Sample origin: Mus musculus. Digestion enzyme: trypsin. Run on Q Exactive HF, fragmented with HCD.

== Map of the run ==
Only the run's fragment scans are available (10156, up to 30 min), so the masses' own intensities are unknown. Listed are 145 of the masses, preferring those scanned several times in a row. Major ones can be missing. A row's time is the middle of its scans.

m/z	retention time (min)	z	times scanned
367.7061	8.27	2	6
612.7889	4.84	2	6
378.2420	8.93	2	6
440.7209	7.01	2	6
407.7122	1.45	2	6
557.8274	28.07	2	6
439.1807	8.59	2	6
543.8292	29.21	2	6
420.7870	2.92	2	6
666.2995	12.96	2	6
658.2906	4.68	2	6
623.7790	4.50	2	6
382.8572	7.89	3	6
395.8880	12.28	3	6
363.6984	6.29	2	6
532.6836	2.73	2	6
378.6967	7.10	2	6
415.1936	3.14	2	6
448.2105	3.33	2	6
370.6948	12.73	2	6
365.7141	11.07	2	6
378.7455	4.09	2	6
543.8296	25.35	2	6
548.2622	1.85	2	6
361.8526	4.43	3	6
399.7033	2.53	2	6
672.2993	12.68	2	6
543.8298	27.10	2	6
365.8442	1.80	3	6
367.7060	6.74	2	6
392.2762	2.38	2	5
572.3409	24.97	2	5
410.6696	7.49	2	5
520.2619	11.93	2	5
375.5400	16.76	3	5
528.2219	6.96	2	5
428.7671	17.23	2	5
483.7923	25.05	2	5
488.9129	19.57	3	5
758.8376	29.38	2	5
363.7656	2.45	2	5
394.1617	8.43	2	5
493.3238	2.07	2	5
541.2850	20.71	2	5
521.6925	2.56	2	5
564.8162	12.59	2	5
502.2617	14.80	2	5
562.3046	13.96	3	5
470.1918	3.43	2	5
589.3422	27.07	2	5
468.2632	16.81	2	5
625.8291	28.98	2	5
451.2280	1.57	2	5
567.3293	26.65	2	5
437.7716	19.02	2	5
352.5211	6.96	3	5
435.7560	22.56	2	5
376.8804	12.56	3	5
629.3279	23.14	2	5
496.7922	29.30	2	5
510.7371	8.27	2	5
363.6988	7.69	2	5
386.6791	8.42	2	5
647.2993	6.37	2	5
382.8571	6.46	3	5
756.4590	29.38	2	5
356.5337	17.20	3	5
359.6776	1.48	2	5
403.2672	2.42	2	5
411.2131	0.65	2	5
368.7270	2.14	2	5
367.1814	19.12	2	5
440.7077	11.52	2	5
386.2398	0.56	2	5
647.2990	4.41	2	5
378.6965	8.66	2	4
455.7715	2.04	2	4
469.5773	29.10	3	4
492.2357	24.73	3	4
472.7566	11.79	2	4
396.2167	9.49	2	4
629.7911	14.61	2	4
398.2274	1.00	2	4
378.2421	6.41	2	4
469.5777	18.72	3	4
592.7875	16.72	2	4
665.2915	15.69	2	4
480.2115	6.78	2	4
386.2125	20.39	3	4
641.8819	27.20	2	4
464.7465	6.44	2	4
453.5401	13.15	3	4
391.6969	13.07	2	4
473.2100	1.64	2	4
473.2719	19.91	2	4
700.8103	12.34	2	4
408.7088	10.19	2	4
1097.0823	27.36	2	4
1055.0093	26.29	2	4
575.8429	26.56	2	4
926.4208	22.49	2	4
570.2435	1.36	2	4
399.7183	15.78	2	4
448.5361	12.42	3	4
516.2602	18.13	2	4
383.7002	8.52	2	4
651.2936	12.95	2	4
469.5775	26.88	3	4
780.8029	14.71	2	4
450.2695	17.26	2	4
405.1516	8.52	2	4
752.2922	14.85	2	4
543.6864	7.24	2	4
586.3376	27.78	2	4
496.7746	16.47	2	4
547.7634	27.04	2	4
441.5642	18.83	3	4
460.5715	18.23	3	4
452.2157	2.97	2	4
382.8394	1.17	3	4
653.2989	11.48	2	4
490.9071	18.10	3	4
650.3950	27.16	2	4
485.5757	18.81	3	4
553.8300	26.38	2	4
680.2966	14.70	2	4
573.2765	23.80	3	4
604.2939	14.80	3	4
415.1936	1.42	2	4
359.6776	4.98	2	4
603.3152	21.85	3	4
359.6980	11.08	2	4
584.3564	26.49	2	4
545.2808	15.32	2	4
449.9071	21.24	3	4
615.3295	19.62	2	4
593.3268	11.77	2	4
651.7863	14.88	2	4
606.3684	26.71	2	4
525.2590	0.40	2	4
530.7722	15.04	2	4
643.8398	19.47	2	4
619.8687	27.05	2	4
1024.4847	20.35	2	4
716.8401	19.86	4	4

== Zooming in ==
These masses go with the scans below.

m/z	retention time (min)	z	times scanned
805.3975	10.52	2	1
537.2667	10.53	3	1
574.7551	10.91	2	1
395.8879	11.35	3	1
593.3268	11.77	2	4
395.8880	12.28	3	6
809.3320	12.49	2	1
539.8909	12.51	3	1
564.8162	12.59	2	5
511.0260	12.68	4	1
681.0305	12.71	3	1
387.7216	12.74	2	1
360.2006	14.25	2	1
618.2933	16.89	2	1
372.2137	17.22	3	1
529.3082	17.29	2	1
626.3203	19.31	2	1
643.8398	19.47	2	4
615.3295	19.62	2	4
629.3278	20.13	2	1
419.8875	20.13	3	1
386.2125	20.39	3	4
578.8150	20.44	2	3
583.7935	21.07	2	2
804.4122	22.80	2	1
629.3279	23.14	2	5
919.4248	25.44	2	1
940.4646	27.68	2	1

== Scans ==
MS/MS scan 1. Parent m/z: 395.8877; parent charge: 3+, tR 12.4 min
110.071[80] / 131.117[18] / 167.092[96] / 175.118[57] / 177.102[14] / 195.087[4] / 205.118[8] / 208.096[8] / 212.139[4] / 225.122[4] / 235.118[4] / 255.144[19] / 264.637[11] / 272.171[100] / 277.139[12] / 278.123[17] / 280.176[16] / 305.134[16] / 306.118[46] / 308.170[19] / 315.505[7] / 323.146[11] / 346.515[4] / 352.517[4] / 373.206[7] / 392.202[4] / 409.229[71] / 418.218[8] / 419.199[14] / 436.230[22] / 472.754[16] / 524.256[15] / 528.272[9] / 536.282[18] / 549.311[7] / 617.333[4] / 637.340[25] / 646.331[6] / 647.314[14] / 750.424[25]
Fragment assignments:
- Imm-H, 110.071
- y1, 175.118
- y3²⁺, 205.118
- b2-NH3, 225.122
- int(HP), 235.118
- y2-NH3, 255.144
- y2, 272.171
- int(H[Carbamidomethyl]L-CO), 280.176
- int(H[Carbamidomethyl]L), 308.170
- y7³⁺, 315.505
- int(QH[Carbamidomethyl]), 323.146
- y3-NH3, 392.202
- y3, 409.229
- b3-H2O, 418.218
- b3-NH3, 419.199
- b3, 436.230
- y7²⁺, 472.754
- y4, 524.256
- y8-NH3²⁺, 528.272
- int(H[Carbamidomethyl]LLD), 536.282
- b4, 549.311
- y5, 637.340
- y6, 750.424
Suggested sequence: LQH[Carbamidomethyl]LLDHPR
Estimated confidence: 90%

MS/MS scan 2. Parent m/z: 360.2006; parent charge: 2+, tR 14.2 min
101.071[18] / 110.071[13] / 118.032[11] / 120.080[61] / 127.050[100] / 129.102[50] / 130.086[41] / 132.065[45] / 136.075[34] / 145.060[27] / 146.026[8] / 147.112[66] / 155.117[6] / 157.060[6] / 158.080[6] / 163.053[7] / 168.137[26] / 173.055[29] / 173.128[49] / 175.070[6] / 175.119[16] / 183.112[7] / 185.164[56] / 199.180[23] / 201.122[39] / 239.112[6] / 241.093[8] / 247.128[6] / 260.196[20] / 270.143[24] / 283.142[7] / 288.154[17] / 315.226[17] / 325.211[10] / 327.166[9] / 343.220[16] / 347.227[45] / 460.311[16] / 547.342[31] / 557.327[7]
Fragment assignments:
- y1-H2O, 129.102
- y1-NH3, 130.086
- a2, 145.060
- y1, 147.112
- b2, 173.055
- y2, 260.196
- int(SLS-H2O), 270.143
- int(SLS), 288.154
- y3, 347.227
- y4, 460.311
- y5, 547.342
Suggested sequence: GDSLSLK
Estimated confidence: 98%

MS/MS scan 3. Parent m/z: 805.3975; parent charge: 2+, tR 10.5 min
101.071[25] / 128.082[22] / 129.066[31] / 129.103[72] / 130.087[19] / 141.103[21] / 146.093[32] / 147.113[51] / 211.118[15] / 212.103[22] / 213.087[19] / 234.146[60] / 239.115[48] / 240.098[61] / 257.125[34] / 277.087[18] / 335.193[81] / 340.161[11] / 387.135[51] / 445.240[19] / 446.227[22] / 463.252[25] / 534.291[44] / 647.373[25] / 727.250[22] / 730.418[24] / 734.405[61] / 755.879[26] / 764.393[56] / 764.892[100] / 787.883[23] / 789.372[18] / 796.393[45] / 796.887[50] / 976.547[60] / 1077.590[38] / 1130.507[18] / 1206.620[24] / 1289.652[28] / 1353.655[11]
Fragment assignments:
- a1, 101.071
- y1-H2O, 129.103
- y1-NH3, 130.087
- y1, 147.113
- y2, 234.146
- b2-H2O, 239.115
- b2-NH3, 240.098
- b2, 257.125
- int(M[Oxidation]E), 277.087
- y3, 335.193
- b3-CH4SO, 340.161
- b3-NH3, 387.135
- y4-H2O, 445.240
- y4-NH3, 446.227
- y4, 463.252
- y5, 534.291
- y6, 647.373
- y7, 734.405
- parent-H2O²⁺, 796.393
- parent-NH3²⁺, 796.887
- y9, 976.547
- y10, 1077.590
- b10-NH3, 1130.507
Suggested sequence: QQM[Oxidation]ETGK[Carbamidomethyl]SLAQTSK
Estimated confidence: 75%
Close rivals: another sequence or form, probability 25%

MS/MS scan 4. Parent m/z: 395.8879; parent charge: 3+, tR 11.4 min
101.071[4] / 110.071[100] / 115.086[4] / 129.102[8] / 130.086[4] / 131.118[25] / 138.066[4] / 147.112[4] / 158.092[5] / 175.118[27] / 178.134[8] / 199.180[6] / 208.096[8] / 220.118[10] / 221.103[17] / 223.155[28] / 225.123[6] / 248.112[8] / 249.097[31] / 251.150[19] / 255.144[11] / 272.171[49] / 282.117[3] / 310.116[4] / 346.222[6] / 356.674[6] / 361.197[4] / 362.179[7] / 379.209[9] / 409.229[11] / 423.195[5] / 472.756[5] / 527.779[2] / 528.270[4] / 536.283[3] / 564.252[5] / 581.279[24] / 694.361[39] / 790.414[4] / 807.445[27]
The same precursor as scan 1. A modification may sit on another residue here, which would move the fragments between the two sites. The peaks in common include that scan's y1, y2, y3 and y7²⁺.
Fragment assignments:
- Imm-Q, 101.071
- Imm-H, 110.071
- y1-NH3, 158.092
- y1, 175.118
- int(HL-CO), 223.155
- b2-NH3, 225.123
- int(HL), 251.150
- y2-NH3, 255.144
- y2, 272.171
- int(D[Carbamidomethyl]H-CO), 282.117
- int(D[Carbamidomethyl]H), 310.116
- b3-H2O, 361.197
- b3-NH3, 362.179
- b3, 379.209
- y3, 409.229
- int(LD[Carbamidomethyl]H), 423.195
- y7²⁺, 472.756
- y8-H2O²⁺, 527.779
- y8-NH3²⁺, 528.270
- int(HLLD[Carbamidomethyl]), 536.283
- y4-NH3, 564.252
- y4, 581.279
- y5, 694.361
- y6-NH3, 790.414
- y6, 807.445
Suggested sequence: LQHLLD[Carbamidomethyl]HPR
Estimated confidence: 85%
Close rivals: another sequence or form, probability 15%

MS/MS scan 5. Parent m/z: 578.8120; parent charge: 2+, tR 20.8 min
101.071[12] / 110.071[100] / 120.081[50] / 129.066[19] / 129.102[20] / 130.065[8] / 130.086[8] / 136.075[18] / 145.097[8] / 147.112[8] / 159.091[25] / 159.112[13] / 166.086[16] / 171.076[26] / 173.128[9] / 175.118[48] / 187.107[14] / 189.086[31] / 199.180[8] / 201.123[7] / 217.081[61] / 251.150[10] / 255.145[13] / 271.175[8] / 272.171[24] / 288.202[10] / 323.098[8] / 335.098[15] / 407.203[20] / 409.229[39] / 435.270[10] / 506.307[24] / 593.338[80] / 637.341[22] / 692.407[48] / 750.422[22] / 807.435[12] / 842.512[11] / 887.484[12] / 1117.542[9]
Relative to scan 1, the neutral mass is about 29.03 Da lighter. Shared peaks include that scan's y1, y2, y3, y5 and y6. Moved by the same mass: scan 1's b3 to 407.203.
Fragment assignments:
- Imm-Q, 101.071
- Imm-H, 110.071
- y1, 175.118
- y2-NH3, 255.145
- y2, 272.171
- b3, 407.203
- y3, 409.229
- y5, 637.341
- y6, 750.422
- y7, 887.484
Suggested sequence: [Formyl]-LQHLLDHPR
Estimated confidence: 90%

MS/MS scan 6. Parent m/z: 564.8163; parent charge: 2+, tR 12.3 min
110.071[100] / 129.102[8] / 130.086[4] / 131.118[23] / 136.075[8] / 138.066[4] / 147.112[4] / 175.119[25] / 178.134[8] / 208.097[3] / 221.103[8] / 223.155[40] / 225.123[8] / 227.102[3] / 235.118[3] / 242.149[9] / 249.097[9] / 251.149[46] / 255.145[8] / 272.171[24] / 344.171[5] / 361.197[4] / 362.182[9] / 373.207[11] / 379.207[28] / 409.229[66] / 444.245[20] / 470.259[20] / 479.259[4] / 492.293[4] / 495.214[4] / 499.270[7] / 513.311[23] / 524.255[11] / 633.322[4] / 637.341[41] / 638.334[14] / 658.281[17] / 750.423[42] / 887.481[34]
Relative to scan 1, this peptide measures about 57.02 Da lighter. Shared peaks include that scan's y1, y2, y3, y4, y5 and y6. Shifted by that mass, divided by the ion's charge: that scan's b3 to 379.207, b4 to 492.293, y7²⁺ to 444.245.
Fragment assignments:
- Imm-H, 110.071
- y1, 175.119
- int(HL-CO), 223.155
- b2-NH3, 225.123
- int(HP), 235.118
- b2, 242.149
- int(HL), 251.149
- y2-NH3, 255.145
- y2, 272.171
- b3-H2O, 361.197
- b3-NH3, 362.182
- b3, 379.207
- y3, 409.229
- y7²⁺, 444.245
- int(HLLD), 479.259
- b4, 492.293
- y8-H2O²⁺, 499.270
- y4, 524.255
- y5, 637.341
- y6, 750.423
- y7, 887.481
Suggested sequence: LQHLLDHPR
Estimated confidence: 99%

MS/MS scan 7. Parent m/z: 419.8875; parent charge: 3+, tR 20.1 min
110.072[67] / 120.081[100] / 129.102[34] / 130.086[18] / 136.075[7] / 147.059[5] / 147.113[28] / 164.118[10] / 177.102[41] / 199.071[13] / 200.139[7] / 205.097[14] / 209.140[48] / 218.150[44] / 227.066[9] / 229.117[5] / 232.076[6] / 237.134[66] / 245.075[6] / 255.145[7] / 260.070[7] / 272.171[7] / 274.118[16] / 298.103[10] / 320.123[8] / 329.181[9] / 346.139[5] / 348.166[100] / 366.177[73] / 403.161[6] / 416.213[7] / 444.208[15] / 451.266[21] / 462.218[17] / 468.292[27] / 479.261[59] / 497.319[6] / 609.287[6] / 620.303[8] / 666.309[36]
Fragment assignments:
- Imm-H, 110.072
- Imm-F, 120.081
- y1-H2O, 129.102
- y1-NH3, 130.086
- y1, 147.113
- int(GF-CO), 177.102
- y2-H2O, 200.139
- int(GF), 205.097
- a2, 209.140
- y2, 218.150
- int(S[Formyl]E-H2O), 227.066
- int(VE), 229.117
- b2, 237.134
- int(S[Formyl]E), 245.075
- int(GFS[Formyl]), 320.123
- y3-H2O, 329.181
- b3-H2O, 348.166
- b3, 366.177
- y4-H2O, 444.208
- a4, 451.266
- y4, 462.218
- b4, 479.261
- y5, 609.287
- y6, 666.309
Suggested sequence: HVEILGFS[Formyl]EAK
Estimated confidence: 90%

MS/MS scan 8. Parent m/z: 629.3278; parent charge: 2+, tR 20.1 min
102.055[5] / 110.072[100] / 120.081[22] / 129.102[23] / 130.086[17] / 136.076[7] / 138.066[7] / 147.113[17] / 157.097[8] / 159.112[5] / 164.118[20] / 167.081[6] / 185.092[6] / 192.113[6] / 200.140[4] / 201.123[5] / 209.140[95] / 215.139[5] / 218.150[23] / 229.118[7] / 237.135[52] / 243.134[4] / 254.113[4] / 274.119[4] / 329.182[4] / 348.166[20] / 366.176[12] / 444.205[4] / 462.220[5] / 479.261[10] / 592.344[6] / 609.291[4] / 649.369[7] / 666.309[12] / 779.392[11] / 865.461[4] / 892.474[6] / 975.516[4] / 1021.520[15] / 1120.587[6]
Same neutral mass as scan 7, at another charge and at about the same time. The peaks in common include that scan's b2, b3, b4, y1, y2, y4, y5 and y6.
Fragment assignments:
- Imm-E, 102.055
- Imm-H, 110.072
- Imm-F, 120.081
- y1-H2O, 129.102
- y1-NH3, 130.086
- y1, 147.113
- y2-H2O, 200.140
- y2-NH3, 201.123
- a2, 209.140
- int(EI-CO), 215.139
- y2, 218.150
- int(VE), 229.118
- b2, 237.135
- int(EI), 243.134
- y3-H2O, 329.182
- b3-H2O, 348.166
- b3, 366.176
- y4-H2O, 444.205
- y4, 462.220
- b4, 479.261
- b5, 592.344
- y5, 609.291
- b6, 649.369
- y6, 666.309
- y7, 779.392
- y8, 892.474
- y9, 1021.520
- y10, 1120.587
Suggested sequence: HVEILGFS[Formyl]EAK
Estimated confidence: 90%

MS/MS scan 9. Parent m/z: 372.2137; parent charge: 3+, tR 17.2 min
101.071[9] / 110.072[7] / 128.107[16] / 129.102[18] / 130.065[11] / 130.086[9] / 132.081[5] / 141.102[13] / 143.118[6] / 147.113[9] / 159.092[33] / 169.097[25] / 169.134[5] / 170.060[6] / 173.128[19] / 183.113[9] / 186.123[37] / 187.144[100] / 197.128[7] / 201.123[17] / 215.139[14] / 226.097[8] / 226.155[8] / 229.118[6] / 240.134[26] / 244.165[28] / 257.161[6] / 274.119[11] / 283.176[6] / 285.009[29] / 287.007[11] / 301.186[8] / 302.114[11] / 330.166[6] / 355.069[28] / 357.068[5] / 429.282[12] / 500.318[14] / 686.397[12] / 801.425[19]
Fragment assignments:
- y1-H2O, 129.102
- y1-NH3, 130.086
- y1, 147.113
- Imm-W, 159.092
- a2, 173.128
- b2-H2O, 183.113
- b2, 201.123
- y2-H2O, 226.155
- y2, 244.165
- int(TLD), 330.166
- y3, 429.282
- y4, 500.318
- y5, 686.397
- y6, 801.425
Suggested sequence: VTLDWAK[Carbamidomethyl]PK
Estimated confidence: 75%
Close rivals: another sequence or form, probability 25%

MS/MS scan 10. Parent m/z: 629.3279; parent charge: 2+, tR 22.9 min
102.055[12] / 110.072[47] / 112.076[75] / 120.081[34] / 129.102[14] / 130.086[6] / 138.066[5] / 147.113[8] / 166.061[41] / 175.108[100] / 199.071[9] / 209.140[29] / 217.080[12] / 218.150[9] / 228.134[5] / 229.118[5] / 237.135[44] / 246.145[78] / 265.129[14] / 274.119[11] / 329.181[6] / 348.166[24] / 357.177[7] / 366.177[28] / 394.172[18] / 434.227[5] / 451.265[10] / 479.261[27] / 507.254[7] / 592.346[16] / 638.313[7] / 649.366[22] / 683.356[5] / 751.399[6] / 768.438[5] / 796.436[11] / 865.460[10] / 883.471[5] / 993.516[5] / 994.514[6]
Fragment assignments: -
Suggested sequence: no reliable match

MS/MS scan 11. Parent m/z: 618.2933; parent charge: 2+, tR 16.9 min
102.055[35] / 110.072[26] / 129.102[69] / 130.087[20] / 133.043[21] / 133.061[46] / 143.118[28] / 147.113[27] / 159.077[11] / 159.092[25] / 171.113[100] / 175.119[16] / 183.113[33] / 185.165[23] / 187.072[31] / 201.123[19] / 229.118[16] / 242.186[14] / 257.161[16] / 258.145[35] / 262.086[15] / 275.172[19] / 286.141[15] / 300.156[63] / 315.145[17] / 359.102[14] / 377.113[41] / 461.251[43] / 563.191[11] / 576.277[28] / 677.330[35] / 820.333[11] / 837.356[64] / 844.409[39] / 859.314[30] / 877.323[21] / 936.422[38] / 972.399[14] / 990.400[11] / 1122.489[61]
Fragment assignments:
- Imm-E, 102.055
- y1-H2O, 129.102
- y1-NH3, 130.087
- Imm-C(cam), 133.043
- a2, 143.118
- y1, 147.113
- int(GE-CO), 159.077
- Imm-W, 159.092
- b2, 171.113
- int(GE), 187.072
- int(EV-CO), 201.123
- int(EV), 229.118
- y2-H2O, 257.161
- y2-NH3, 258.145
- int(C[Carbamidomethyl]T), 262.086
- y2, 275.172
- int(GEV), 286.141
- b3, 300.156
- int(WQ), 315.145
- int(C[Carbamidomethyl]TD-H2O), 359.102
- int(C[Carbamidomethyl]TD), 377.113
- y3, 461.251
- int(C[Carbamidomethyl]TDW), 563.191
- y4, 576.277
- y5, 677.330
- y6-NH3, 820.333
- y6, 837.356
- y7, 936.422
- y9, 1122.489
Suggested sequence: IGEVC[Carbamidomethyl]TDWQK
Estimated confidence: 90%

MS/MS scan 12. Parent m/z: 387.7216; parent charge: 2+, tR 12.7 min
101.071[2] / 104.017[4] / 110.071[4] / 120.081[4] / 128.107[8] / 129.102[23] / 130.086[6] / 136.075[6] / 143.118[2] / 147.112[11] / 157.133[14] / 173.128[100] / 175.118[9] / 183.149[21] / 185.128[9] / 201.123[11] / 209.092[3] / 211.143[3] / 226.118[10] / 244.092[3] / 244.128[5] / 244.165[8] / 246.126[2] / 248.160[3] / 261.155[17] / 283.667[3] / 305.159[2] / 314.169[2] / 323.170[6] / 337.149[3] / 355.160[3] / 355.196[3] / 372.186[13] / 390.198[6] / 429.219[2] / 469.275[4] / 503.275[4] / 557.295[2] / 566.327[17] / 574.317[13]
Fragment assignments:
- y1-H2O, 129.102
- y1-NH3, 130.086
- y1, 147.112
- int(IA-CO), 157.133
- a2, 173.128
- int(IA), 185.128
- b2, 201.123
- int(EN), 244.092
- y2-NH3, 244.128
- a3, 244.165
- y2, 261.155
- int(AIE), 314.169
- y3-H2O, 372.186
- y3, 390.198
- y5-NH3, 557.295
- y5, 574.317
Suggested sequence: SIAIENK
Estimated confidence: 99%

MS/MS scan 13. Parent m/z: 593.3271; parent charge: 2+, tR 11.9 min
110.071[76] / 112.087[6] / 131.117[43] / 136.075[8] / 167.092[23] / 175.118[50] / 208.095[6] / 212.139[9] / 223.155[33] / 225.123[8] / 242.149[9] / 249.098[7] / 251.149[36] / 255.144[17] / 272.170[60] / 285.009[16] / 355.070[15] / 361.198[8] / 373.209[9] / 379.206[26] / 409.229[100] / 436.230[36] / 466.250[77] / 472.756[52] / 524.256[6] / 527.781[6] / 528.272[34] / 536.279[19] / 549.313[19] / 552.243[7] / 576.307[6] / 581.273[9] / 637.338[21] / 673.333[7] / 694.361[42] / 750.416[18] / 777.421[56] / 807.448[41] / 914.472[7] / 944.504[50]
Fragment assignments:
- Imm-H, 110.071
- Imm-R-NH3, 112.087
- y1, 175.118
- b2-NH3, 225.123
- b2, 242.149
- y2-NH3, 255.144
- y2, 272.170
- y3, 409.229
- b3, 436.230
- y7²⁺, 472.756
- y4, 524.256
- y8-H2O²⁺, 527.781
- y8-NH3²⁺, 528.272
- int(H[Carbamidomethyl]LLD), 536.279
- b4, 549.313
- y5, 637.338
- y6, 750.416
- b6, 777.421
- b7, 914.472
- y7, 944.504
Suggested sequence: LQH[Carbamidomethyl]LLDHPR
Estimated confidence: 50%
Close rivals: LQHLLD[Carbamidomethyl]HPR, probability 10%; another sequence or form, probability 40%

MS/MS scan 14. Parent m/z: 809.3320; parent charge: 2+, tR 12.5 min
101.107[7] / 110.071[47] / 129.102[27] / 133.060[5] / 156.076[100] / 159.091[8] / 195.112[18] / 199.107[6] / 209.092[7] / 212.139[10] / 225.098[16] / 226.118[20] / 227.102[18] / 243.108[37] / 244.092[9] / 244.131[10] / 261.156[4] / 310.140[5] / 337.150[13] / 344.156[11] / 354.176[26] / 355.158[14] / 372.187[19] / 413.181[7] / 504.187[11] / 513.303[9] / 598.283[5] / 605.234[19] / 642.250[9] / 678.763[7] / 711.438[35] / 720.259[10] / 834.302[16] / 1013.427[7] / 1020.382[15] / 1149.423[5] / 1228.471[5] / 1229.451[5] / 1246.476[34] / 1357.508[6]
Fragment assignments:
- a1, 101.107
- Imm-H, 110.071
- y1, 156.076
- Imm-W, 159.091
- y2-H2O, 225.098
- b2-H2O, 226.118
- b2-NH3, 227.102
- y2, 243.108
- int(DQ), 244.092
- b2, 244.131
- y3, 344.156
- b3-H2O, 354.176
- b3-NH3, 355.158
- b3, 372.187
- int(PEW), 413.181
- y4, 504.187
- b5, 598.283
- y5, 605.234
- int(PEWND), 642.250
- y11-H2O²⁺, 678.763
- y6, 720.259
- y7, 834.302
- b8, 1013.427
- y8, 1020.382
- y9, 1149.423
- y10-H2O, 1228.471
- y10-NH3, 1229.451
- y10, 1246.476
- y11-NH3, 1357.508
Suggested sequence: KDQPEWNDTC[Carbamidomethyl]TSH
Estimated confidence: 99%

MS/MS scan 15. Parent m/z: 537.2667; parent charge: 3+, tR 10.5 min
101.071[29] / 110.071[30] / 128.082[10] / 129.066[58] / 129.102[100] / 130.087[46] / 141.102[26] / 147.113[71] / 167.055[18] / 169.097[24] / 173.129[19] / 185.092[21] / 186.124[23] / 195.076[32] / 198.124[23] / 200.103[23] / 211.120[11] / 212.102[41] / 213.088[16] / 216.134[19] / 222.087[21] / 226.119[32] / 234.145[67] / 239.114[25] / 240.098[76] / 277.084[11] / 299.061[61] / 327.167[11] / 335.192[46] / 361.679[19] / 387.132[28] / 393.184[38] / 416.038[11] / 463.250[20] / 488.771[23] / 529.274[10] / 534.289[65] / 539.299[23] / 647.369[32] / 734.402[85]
Fragment assignments:
- a1, 101.071
- y1-H2O, 129.102
- y1-NH3, 130.087
- y1, 147.113
- int(AQ), 200.103
- y2-H2O, 216.134
- y2, 234.145
- b2-H2O, 239.114
- b2-NH3, 240.098
- int(M[Oxidation]E), 277.084
- y3, 335.192
- b3-NH3, 387.132
- y4, 463.250
- y9²⁺, 488.771
- y5, 534.289
- y10²⁺, 539.299
- y6, 647.369
- y7, 734.402
Suggested sequence: QQM[Oxidation]ETGK[Carbamidomethyl]SLAQTSK
Estimated confidence: 70%
Close rivals: another sequence or form, probability 30%

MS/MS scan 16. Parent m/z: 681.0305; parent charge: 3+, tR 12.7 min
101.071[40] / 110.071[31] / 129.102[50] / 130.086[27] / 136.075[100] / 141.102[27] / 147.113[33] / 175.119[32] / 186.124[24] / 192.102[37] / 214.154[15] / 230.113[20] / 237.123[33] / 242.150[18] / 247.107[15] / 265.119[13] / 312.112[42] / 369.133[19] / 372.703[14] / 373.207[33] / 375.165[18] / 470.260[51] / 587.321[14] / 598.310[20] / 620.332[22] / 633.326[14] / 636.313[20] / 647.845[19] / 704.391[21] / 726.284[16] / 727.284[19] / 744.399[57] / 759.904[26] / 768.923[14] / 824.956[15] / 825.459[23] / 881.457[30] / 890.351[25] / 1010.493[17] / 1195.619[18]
Fragment assignments:
- Imm-Q, 101.071
- Imm-H, 110.071
- Imm-Y, 136.075
- y1, 175.119
- int(QL-CO), 214.154
- int(TQ), 230.113
- a2, 237.123
- int(QL), 242.150
- b2-H2O, 247.107
- b2, 265.119
- y6²⁺, 372.703
- b3-H2O, 375.165
- y9²⁺, 598.310
- y10²⁺, 647.845
- y11²⁺, 704.391
- y6, 744.399
- y12-NH3²⁺, 759.904
- y13²⁺, 824.956
- y13²⁺ 13C, 825.459
- y7, 881.457
- y8, 1010.493
- y9, 1195.619
Suggested sequence: YTQLQLVK[Carbamidomethyl]EHPSKQER
Estimated confidence: 85%
Close rivals: another sequence or form, probability 15%

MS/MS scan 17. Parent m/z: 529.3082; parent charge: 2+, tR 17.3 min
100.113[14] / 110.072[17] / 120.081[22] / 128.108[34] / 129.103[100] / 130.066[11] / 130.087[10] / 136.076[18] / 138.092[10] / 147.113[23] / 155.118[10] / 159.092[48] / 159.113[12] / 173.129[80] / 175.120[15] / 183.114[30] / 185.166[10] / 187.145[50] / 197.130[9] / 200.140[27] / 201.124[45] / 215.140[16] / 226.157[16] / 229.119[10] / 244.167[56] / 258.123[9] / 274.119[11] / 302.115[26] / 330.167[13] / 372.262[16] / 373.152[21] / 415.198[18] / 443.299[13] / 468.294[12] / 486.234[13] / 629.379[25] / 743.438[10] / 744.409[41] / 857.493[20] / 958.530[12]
Fragment assignments:
- y1-H2O, 129.103
- y1-NH3, 130.087
- y1, 147.113
- Imm-W, 159.092
- a2, 173.129
- b2-H2O, 183.114
- int(TL-CO), 187.145
- int(TL-H2O), 197.130
- int(AK), 200.140
- b2, 201.124
- int(TL), 215.140
- y2-H2O, 226.157
- int(LD), 229.119
- y2, 244.167
- int(WA), 258.123
- int(DW-CO), 274.119
- int(DW), 302.115
- int(TLD), 330.167
- y3, 372.262
- int(DWA), 373.152
- int(LDW), 415.198
- y4, 443.299
- int(LDWA), 486.234
- y5, 629.379
- y6, 744.409
- y7, 857.493
Suggested sequence: VTLDWAKPK
Estimated confidence: 90%

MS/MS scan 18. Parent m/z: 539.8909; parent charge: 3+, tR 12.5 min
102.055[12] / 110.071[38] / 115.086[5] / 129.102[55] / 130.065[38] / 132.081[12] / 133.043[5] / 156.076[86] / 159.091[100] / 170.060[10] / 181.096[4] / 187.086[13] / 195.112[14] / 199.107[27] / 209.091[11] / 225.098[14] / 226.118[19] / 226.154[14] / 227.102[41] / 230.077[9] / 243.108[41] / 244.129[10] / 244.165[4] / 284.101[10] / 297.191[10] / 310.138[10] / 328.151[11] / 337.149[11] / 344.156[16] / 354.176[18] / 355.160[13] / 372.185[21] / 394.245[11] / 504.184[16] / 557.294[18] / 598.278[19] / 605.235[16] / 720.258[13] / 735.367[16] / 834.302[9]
Same neutral mass as scan 14, at another charge and at about the same time. Recurring here: scan 14's b5, y1, y2, y3, y4, y5, y6 and y7.
Fragment assignments:
- Imm-E, 102.055
- Imm-H, 110.071
- Imm-C(cam), 133.043
- y1, 156.076
- Imm-W, 159.091
- y2-H2O, 225.098
- b2-H2O, 226.118
- b2-NH3, 227.102
- int(ND), 230.077
- y2, 243.108
- b2, 244.129
- y3, 344.156
- b3-H2O, 354.176
- b3-NH3, 355.160
- b3, 372.185
- y4, 504.184
- b5, 598.278
- y5, 605.235
- y6, 720.258
- y7, 834.302
Suggested sequence: KDQPEWNDTC[Carbamidomethyl]TSH
Estimated confidence: 99%

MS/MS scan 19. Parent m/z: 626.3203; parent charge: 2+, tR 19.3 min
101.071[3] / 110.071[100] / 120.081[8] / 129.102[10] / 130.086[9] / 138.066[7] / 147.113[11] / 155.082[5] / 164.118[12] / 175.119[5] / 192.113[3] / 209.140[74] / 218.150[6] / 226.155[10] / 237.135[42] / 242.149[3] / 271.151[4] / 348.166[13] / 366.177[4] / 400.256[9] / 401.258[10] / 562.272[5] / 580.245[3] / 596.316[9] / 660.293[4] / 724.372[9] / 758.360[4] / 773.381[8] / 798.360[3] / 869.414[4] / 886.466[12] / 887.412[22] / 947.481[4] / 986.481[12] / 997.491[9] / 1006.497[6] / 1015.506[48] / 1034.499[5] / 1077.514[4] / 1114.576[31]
Compared with scan 7, the neutral mass is about 6.01 Da lighter. Shared peaks include scan 7's b2, b3, y1 and y2. Shifted by that mass: scan 7's y6 to 660.293.
Fragment assignments:
- Imm-H, 110.071
- Imm-F, 120.081
- y1-H2O, 129.102
- y1-NH3, 130.086
- y1, 147.113
- a2, 209.140
- y2, 218.150
- b2, 237.135
- b3-H2O, 348.166
- b3, 366.177
- y6, 660.293
- y7, 773.381
- y8, 886.466
- y9-H2O, 997.491
- a9, 1006.497
- y9, 1015.506
- b9, 1034.499
- y10, 1114.576
Suggested sequence: HVEILGFSEAK + a sodium ion in place of a proton (+21.982 Da) (site open)
Estimated confidence: 90%

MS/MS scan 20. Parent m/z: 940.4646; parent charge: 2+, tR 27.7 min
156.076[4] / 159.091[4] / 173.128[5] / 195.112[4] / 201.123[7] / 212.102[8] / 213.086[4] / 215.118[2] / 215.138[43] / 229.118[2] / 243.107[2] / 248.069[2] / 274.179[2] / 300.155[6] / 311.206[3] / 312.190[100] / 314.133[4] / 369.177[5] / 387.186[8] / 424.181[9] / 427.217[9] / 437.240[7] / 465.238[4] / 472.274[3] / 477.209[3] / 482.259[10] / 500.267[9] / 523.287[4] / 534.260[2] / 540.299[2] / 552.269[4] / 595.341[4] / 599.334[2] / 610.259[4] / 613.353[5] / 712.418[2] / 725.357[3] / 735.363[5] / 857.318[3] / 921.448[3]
Fragment assignments:
- Imm-W, 159.091
- a2, 173.128
- int(PP), 195.112
- b2, 201.123
- int(PN), 212.102
- int(PD), 213.086
- y2, 215.138
- int(DL), 229.118
- int(SC[Carbamidomethyl]), 248.069
- int(LAD), 300.155
- y3, 312.190
- b4-H2O, 369.177
- b4, 387.186
- int(PDPN), 424.181
- a5, 472.274
- b5-H2O, 482.259
- b5, 500.267
- y5, 523.287
- b6-H2O, 595.341
- b6, 613.353
- b7, 712.418
- y7, 735.363
- y8, 921.448
Suggested sequence: SLADLIVSC[Carbamidomethyl]WPDPNPPV
Estimated confidence: 99%

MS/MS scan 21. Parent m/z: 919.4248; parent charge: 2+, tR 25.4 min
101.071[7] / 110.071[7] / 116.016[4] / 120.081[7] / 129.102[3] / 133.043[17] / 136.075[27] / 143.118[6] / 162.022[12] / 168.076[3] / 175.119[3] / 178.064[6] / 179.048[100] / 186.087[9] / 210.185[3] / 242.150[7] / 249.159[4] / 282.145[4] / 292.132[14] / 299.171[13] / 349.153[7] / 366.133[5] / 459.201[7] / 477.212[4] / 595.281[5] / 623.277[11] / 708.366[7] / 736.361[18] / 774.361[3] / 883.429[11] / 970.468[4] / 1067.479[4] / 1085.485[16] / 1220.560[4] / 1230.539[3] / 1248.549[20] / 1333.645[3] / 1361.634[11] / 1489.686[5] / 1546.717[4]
Fragment assignments:
- Imm-Q, 101.071
- Imm-H, 110.071
- Imm-F, 120.081
- Imm-C(cam), 133.043
- Imm-Y, 136.075
- y1, 179.048
- int(QG), 186.087
- int(LQ), 242.150
- y2, 292.132
- int(LQG), 299.171
- y3, 349.153
- y4-H2O, 459.201
- y4, 477.212
- a6, 595.281
- b6, 623.277
- a7, 708.366
- b7, 736.361
- b8, 883.429
- b9, 970.468
- b10-H2O, 1067.479
- b10, 1085.485
- a11, 1220.560
- b11-H2O, 1230.539
- b11, 1248.549
- a12, 1333.645
- b12, 1361.634
- b13, 1489.686
- b14, 1546.717
Suggested sequence: GGIEEHLFSDYLQGLC[Carbamidomethyl]
Estimated confidence: 99%

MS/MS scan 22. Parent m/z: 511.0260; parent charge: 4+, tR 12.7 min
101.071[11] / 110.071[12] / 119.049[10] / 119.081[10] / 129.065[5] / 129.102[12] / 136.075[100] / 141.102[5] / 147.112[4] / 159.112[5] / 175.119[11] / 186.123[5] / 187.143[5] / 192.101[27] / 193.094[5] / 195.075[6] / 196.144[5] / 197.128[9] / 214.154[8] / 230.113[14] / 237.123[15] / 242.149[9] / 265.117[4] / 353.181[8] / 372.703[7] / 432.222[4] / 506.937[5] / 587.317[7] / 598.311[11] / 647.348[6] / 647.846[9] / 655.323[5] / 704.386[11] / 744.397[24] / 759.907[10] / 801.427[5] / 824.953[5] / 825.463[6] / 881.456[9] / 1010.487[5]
The same neutral mass as scan 16, at another charge and at about the same time. The peaks in common include scan 16's y1, y6, y6²⁺, y7, y9²⁺, y10²⁺, y11²⁺ and y13²⁺.
Fragment assignments:
- Imm-Q, 101.071
- Imm-H, 110.071
- Imm-Y, 136.075
- y1, 175.119
- int(QL-CO), 214.154
- int(TQ), 230.113
- a2, 237.123
- int(QL), 242.149
- b2, 265.117
- y6²⁺, 372.703
- y3, 432.222
- y9²⁺, 598.311
- y5, 647.348
- y10²⁺, 647.846
- y11²⁺, 704.386
- y6, 744.397
- y12-NH3²⁺, 759.907
- y13²⁺, 824.953
- y7, 881.456
Suggested sequence: YTQLQLVK[Carbamidomethyl]EHPSKQER
Estimated confidence: 65%
Close rivals: YTQLQLVKE[Carbamidomethyl]HPSKQER, probability 10%; another sequence or form, probability 25%

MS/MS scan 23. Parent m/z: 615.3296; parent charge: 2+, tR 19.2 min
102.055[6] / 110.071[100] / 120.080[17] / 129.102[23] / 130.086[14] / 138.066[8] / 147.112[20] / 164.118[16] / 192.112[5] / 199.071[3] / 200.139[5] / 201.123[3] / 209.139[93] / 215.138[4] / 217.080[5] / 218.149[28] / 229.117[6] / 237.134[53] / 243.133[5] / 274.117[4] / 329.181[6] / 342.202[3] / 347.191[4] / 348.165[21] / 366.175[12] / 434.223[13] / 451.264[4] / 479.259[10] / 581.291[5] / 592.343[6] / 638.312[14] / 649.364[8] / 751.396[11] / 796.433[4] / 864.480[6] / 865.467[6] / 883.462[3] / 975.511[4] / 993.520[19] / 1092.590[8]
Compared with scan 19, this peptide measures about 21.98 Da lighter. Shared peaks include that scan's b2, b3, y1 and y2. Shifted by that mass: that scan's y6 to 638.312, y7 to 751.396, y8 to 864.480, y9 to 993.520, y10 to 1092.590.
Fragment assignments:
- Imm-E, 102.055
- Imm-H, 110.071
- Imm-F, 120.080
- y1-H2O, 129.102
- y1-NH3, 130.086
- y1, 147.112
- int(SE-H2O), 199.071
- y2-H2O, 200.139
- y2-NH3, 201.123
- a2, 209.139
- int(EI-CO), 215.138
- int(SE), 217.080
- y2, 218.149
- int(VE), 229.117
- b2, 237.134
- int(EI), 243.133
- y3-H2O, 329.181
- int(VEI), 342.202
- y3, 347.191
- b3-H2O, 348.165
- b3, 366.175
- y4, 434.223
- a4, 451.264
- b4, 479.259
- y5, 581.291
- b5, 592.343
- y6, 638.312
- b6, 649.364
- y7, 751.396
- b7, 796.433
- y8, 864.480
- b8, 883.462
- y9-H2O, 975.511
- y9, 993.520
- y10, 1092.590
Suggested sequence: HVEILGFSEAK
Estimated confidence: 99%

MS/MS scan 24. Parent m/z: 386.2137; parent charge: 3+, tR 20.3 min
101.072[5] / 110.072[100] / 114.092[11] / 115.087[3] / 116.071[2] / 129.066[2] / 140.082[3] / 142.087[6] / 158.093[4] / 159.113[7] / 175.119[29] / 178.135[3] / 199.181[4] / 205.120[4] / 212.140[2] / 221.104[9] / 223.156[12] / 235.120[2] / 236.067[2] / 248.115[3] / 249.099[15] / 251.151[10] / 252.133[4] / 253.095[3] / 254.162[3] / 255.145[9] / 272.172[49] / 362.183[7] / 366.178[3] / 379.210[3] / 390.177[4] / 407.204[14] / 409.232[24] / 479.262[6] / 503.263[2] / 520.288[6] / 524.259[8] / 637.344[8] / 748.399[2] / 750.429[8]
The same neutral mass as scan 5, in a different charge state and at about the same time. The peaks in common include that scan's b3, y1, y2, y3, y5 and y6.
Fragment assignments:
- Imm-Q, 101.072
- Imm-H, 110.072
- a1, 114.092
- b1, 142.087
- y1-NH3, 158.093
- y1, 175.119
- y3²⁺, 205.120
- int(HL-CO), 223.156
- int(HP), 235.120
- int(HL), 251.151
- b2-H2O, 252.133
- int(DH), 253.095
- y2-H2O, 254.162
- y2-NH3, 255.145
- y2, 272.172
- int(LDH), 366.178
- a3, 379.210
- b3-NH3, 390.177
- b3, 407.204
- y3, 409.232
- int(HLLD), 479.262
- b4-NH3, 503.263
- b4, 520.288
- y4, 524.259
- y5, 637.344
- b6, 748.399
- y6, 750.429
Suggested sequence: [Formyl]-LQHLLDHPR
Estimated confidence: 90%

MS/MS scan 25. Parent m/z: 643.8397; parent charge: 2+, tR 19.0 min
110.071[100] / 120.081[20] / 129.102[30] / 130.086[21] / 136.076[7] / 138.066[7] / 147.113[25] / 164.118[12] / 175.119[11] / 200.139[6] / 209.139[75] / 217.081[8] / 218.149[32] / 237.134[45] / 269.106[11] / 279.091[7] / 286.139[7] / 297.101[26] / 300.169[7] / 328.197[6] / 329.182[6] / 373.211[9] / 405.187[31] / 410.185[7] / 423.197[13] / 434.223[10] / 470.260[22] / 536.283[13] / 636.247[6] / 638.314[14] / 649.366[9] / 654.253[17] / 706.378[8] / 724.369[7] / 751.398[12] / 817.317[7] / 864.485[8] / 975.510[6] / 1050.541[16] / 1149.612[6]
Compared with scan 23, this peptide measures about 57.02 Da heavier. Shared peaks include that scan's b2, y1, y2, y4, y6, y7 and y8. Moved by the same mass: that scan's b3 to 423.197, b4 to 536.283, b5 to 649.366, y9 to 1050.541, y10 to 1149.612.
Fragment assignments:
- Imm-H, 110.071
- Imm-F, 120.081
- y1-H2O, 129.102
- y1-NH3, 130.086
- y1, 147.113
- y2-H2O, 200.139
- a2, 209.139
- int(SE), 217.081
- y2, 218.149
- b2, 237.134
- int(VE[Carbamidomethyl]), 286.139
- y3-H2O, 329.182
- b3-H2O, 405.187
- b3, 423.197
- y4, 434.223
- int(E[Carbamidomethyl]ILG), 470.260
- b4, 536.283
- y6, 638.314
- b5, 649.366
- y7, 751.398
- y8, 864.485
- y9, 1050.541
- y10, 1149.612
Suggested sequence: HVE[Carbamidomethyl]ILGFSEAK
Estimated confidence: 90%

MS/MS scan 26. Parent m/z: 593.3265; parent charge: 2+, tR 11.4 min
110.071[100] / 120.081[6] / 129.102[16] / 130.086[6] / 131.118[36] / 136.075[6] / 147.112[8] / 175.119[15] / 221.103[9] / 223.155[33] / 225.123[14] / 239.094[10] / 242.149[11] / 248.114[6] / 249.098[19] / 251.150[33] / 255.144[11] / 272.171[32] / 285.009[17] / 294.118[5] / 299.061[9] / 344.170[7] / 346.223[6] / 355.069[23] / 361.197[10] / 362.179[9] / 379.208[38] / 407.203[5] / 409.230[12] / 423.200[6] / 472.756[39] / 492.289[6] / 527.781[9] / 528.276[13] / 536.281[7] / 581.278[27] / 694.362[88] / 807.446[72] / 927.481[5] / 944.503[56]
The same neutral mass as scan 1, in a different charge state. A modification may sit on another residue here, which would move the fragments between the two sites. The peaks in common include that scan's y1, y2, y3 and y7²⁺.
Fragment assignments:
- Imm-H, 110.071
- y1, 175.119
- int(HL-CO), 223.155
- b2-NH3, 225.123
- b2, 242.149
- int(HL), 251.150
- y2-NH3, 255.144
- y2, 272.171
- b3-H2O, 361.197
- b3-NH3, 362.179
- b3, 379.208
- y3, 409.230
- int(LD[Carbamidomethyl]H), 423.200
- y7²⁺, 472.756
- b4, 492.289
- y8-H2O²⁺, 527.781
- y8-NH3²⁺, 528.276
- int(HLLD[Carbamidomethyl]), 536.281
- y4, 581.278
- y5, 694.362
- y6, 807.446
- y7-NH3, 927.481
- y7, 944.503
Suggested sequence: LQHLLD[Carbamidomethyl]HPR
Estimated confidence: 85%
Close rivals: another sequence or form, probability 15%

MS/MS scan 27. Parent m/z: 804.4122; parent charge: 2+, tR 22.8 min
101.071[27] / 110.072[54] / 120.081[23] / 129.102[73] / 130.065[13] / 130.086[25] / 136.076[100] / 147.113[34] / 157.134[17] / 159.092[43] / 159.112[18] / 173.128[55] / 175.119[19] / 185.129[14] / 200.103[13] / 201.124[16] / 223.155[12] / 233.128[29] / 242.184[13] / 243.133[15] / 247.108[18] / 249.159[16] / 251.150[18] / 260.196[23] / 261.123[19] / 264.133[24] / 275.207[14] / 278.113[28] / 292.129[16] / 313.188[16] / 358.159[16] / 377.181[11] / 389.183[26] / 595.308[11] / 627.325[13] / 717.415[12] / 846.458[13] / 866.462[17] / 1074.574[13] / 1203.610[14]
Fragment assignments:
- a1, 101.071
- y1-H2O, 129.102
- y1-NH3, 130.086
- Imm-Y, 136.076
- y1, 147.113
- a2, 264.133
- y2, 275.207
- b2, 292.129
- int(LED), 358.159
- y6, 717.415
- y7, 846.458
- y9, 1074.574
- y10, 1203.610
Suggested sequence: QYLEDLEDVDLKK
Estimated confidence: 99%

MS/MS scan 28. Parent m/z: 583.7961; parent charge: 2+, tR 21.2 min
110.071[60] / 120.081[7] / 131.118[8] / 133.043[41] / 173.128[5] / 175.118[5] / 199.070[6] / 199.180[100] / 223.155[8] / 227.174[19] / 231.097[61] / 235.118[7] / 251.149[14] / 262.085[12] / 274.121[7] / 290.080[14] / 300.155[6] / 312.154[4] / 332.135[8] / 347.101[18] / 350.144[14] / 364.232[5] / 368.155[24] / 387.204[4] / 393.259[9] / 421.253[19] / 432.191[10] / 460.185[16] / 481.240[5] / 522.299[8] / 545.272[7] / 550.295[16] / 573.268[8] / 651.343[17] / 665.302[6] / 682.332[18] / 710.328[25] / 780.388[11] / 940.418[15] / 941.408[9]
Fragment assignments:
- Imm-H, 110.071
- Imm-C(cam), 133.043
- a2, 199.180
- int(LH-CO), 223.155
- b2, 227.174
- y2, 231.097
- int(HP), 235.118
- int(LH), 251.149
- int(C[Carbamidomethyl]E-CO), 262.085
- int(LC[Carbamidomethyl]), 274.121
- int(C[Carbamidomethyl]E), 290.080
- int(EGL), 300.155
- int(C[Carbamidomethyl]EG), 347.101
- y3-H2O, 350.144
- int(LLH), 364.232
- y3, 368.155
- b3, 387.204
- int(GLLH), 421.253
- int(LC[Carbamidomethyl]EG), 460.185
- y4, 481.240
- a5, 545.272
- b5, 573.268
- y6, 651.343
- y7, 780.388
- y8, 940.418
Suggested sequence: LLC[Carbamidomethyl]EGLLHPD
Estimated confidence: 99%

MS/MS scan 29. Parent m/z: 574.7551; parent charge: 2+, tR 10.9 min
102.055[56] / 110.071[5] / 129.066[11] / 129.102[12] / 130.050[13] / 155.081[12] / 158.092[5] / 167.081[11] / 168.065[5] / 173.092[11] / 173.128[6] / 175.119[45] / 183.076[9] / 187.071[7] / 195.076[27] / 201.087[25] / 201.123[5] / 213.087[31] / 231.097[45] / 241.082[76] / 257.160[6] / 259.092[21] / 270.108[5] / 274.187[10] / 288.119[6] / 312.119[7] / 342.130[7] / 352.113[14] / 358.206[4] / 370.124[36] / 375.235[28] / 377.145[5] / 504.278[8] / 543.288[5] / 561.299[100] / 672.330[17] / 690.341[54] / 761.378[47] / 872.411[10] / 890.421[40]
Fragment assignments:
- a1, 102.055
- y1-NH3, 158.092
- int(EA-CO), 173.092
- int(TV-CO), 173.128
- y1, 175.119
- int(EA-H2O), 183.076
- int(EG), 187.071
- int(EA), 201.087
- int(TV), 201.123
- a2, 231.097
- b2-H2O, 241.082
- y2-NH3, 257.160
- b2, 259.092
- int(GET-H2O), 270.108
- y2, 274.187
- int(GET), 288.119
- y3-NH3, 358.206
- b3-H2O, 370.124
- y3, 375.235
- y4, 504.278
- y5-H2O, 543.288
- y5, 561.299
- y6-H2O, 672.330
- y6, 690.341
- y7, 761.378
- y8-H2O, 872.411
- y8, 890.421
Suggested sequence: EEEAEGETVR
Estimated confidence: 99%

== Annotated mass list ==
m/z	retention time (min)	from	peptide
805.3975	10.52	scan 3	QQM[Oxidation]ETGK[Carbamidomethyl]SLAQTSK (uncertain)
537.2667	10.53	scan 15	QQM[Oxidation]ETGK[Carbamidomethyl]SLAQTSK (uncertain)
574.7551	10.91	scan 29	EEEAEGETVR
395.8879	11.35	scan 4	LQHLLD[Carbamidomethyl]HPR
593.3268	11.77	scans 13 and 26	LQHLLD[Carbamidomethyl]HPR
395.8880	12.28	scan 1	LQH[Carbamidomethyl]LLDHPR
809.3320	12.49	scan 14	KDQPEWNDTC[Carbamidomethyl]TSH
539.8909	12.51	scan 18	KDQPEWNDTC[Carbamidomethyl]TSH
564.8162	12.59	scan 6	LQHLLDHPR
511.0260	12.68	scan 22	YTQLQLVK[Carbamidomethyl]EHPSKQER (uncertain)
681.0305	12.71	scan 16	YTQLQLVK[Carbamidomethyl]EHPSKQER
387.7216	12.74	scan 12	SIAIENK
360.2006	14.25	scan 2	GDSLSLK
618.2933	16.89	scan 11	IGEVC[Carbamidomethyl]TDWQK
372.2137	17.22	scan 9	VTLDWAK[Carbamidomethyl]PK (uncertain)
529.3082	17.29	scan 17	VTLDWAKPK
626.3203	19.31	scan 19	HVEILGFSEAK, carrying a sodium ion in place of a proton (+21.982 Da) at an undetermined site
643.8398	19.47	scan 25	HVE[Carbamidomethyl]ILGFSEAK
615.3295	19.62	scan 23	HVEILGFSEAK
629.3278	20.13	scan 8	HVEILGFS[Formyl]EAK
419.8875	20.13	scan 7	HVEILGFS[Formyl]EAK
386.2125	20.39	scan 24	[Formyl]-LQHLLDHPR
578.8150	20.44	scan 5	[Formyl]-LQHLLDHPR
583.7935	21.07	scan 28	LLC[Carbamidomethyl]EGLLHPD
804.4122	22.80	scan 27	QYLEDLEDVDLKK
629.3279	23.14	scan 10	unknown
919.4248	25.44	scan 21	GGIEEHLFSDYLQGLC[Carbamidomethyl]
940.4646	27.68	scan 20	SLADLIVSC[Carbamidomethyl]WPDPNPPV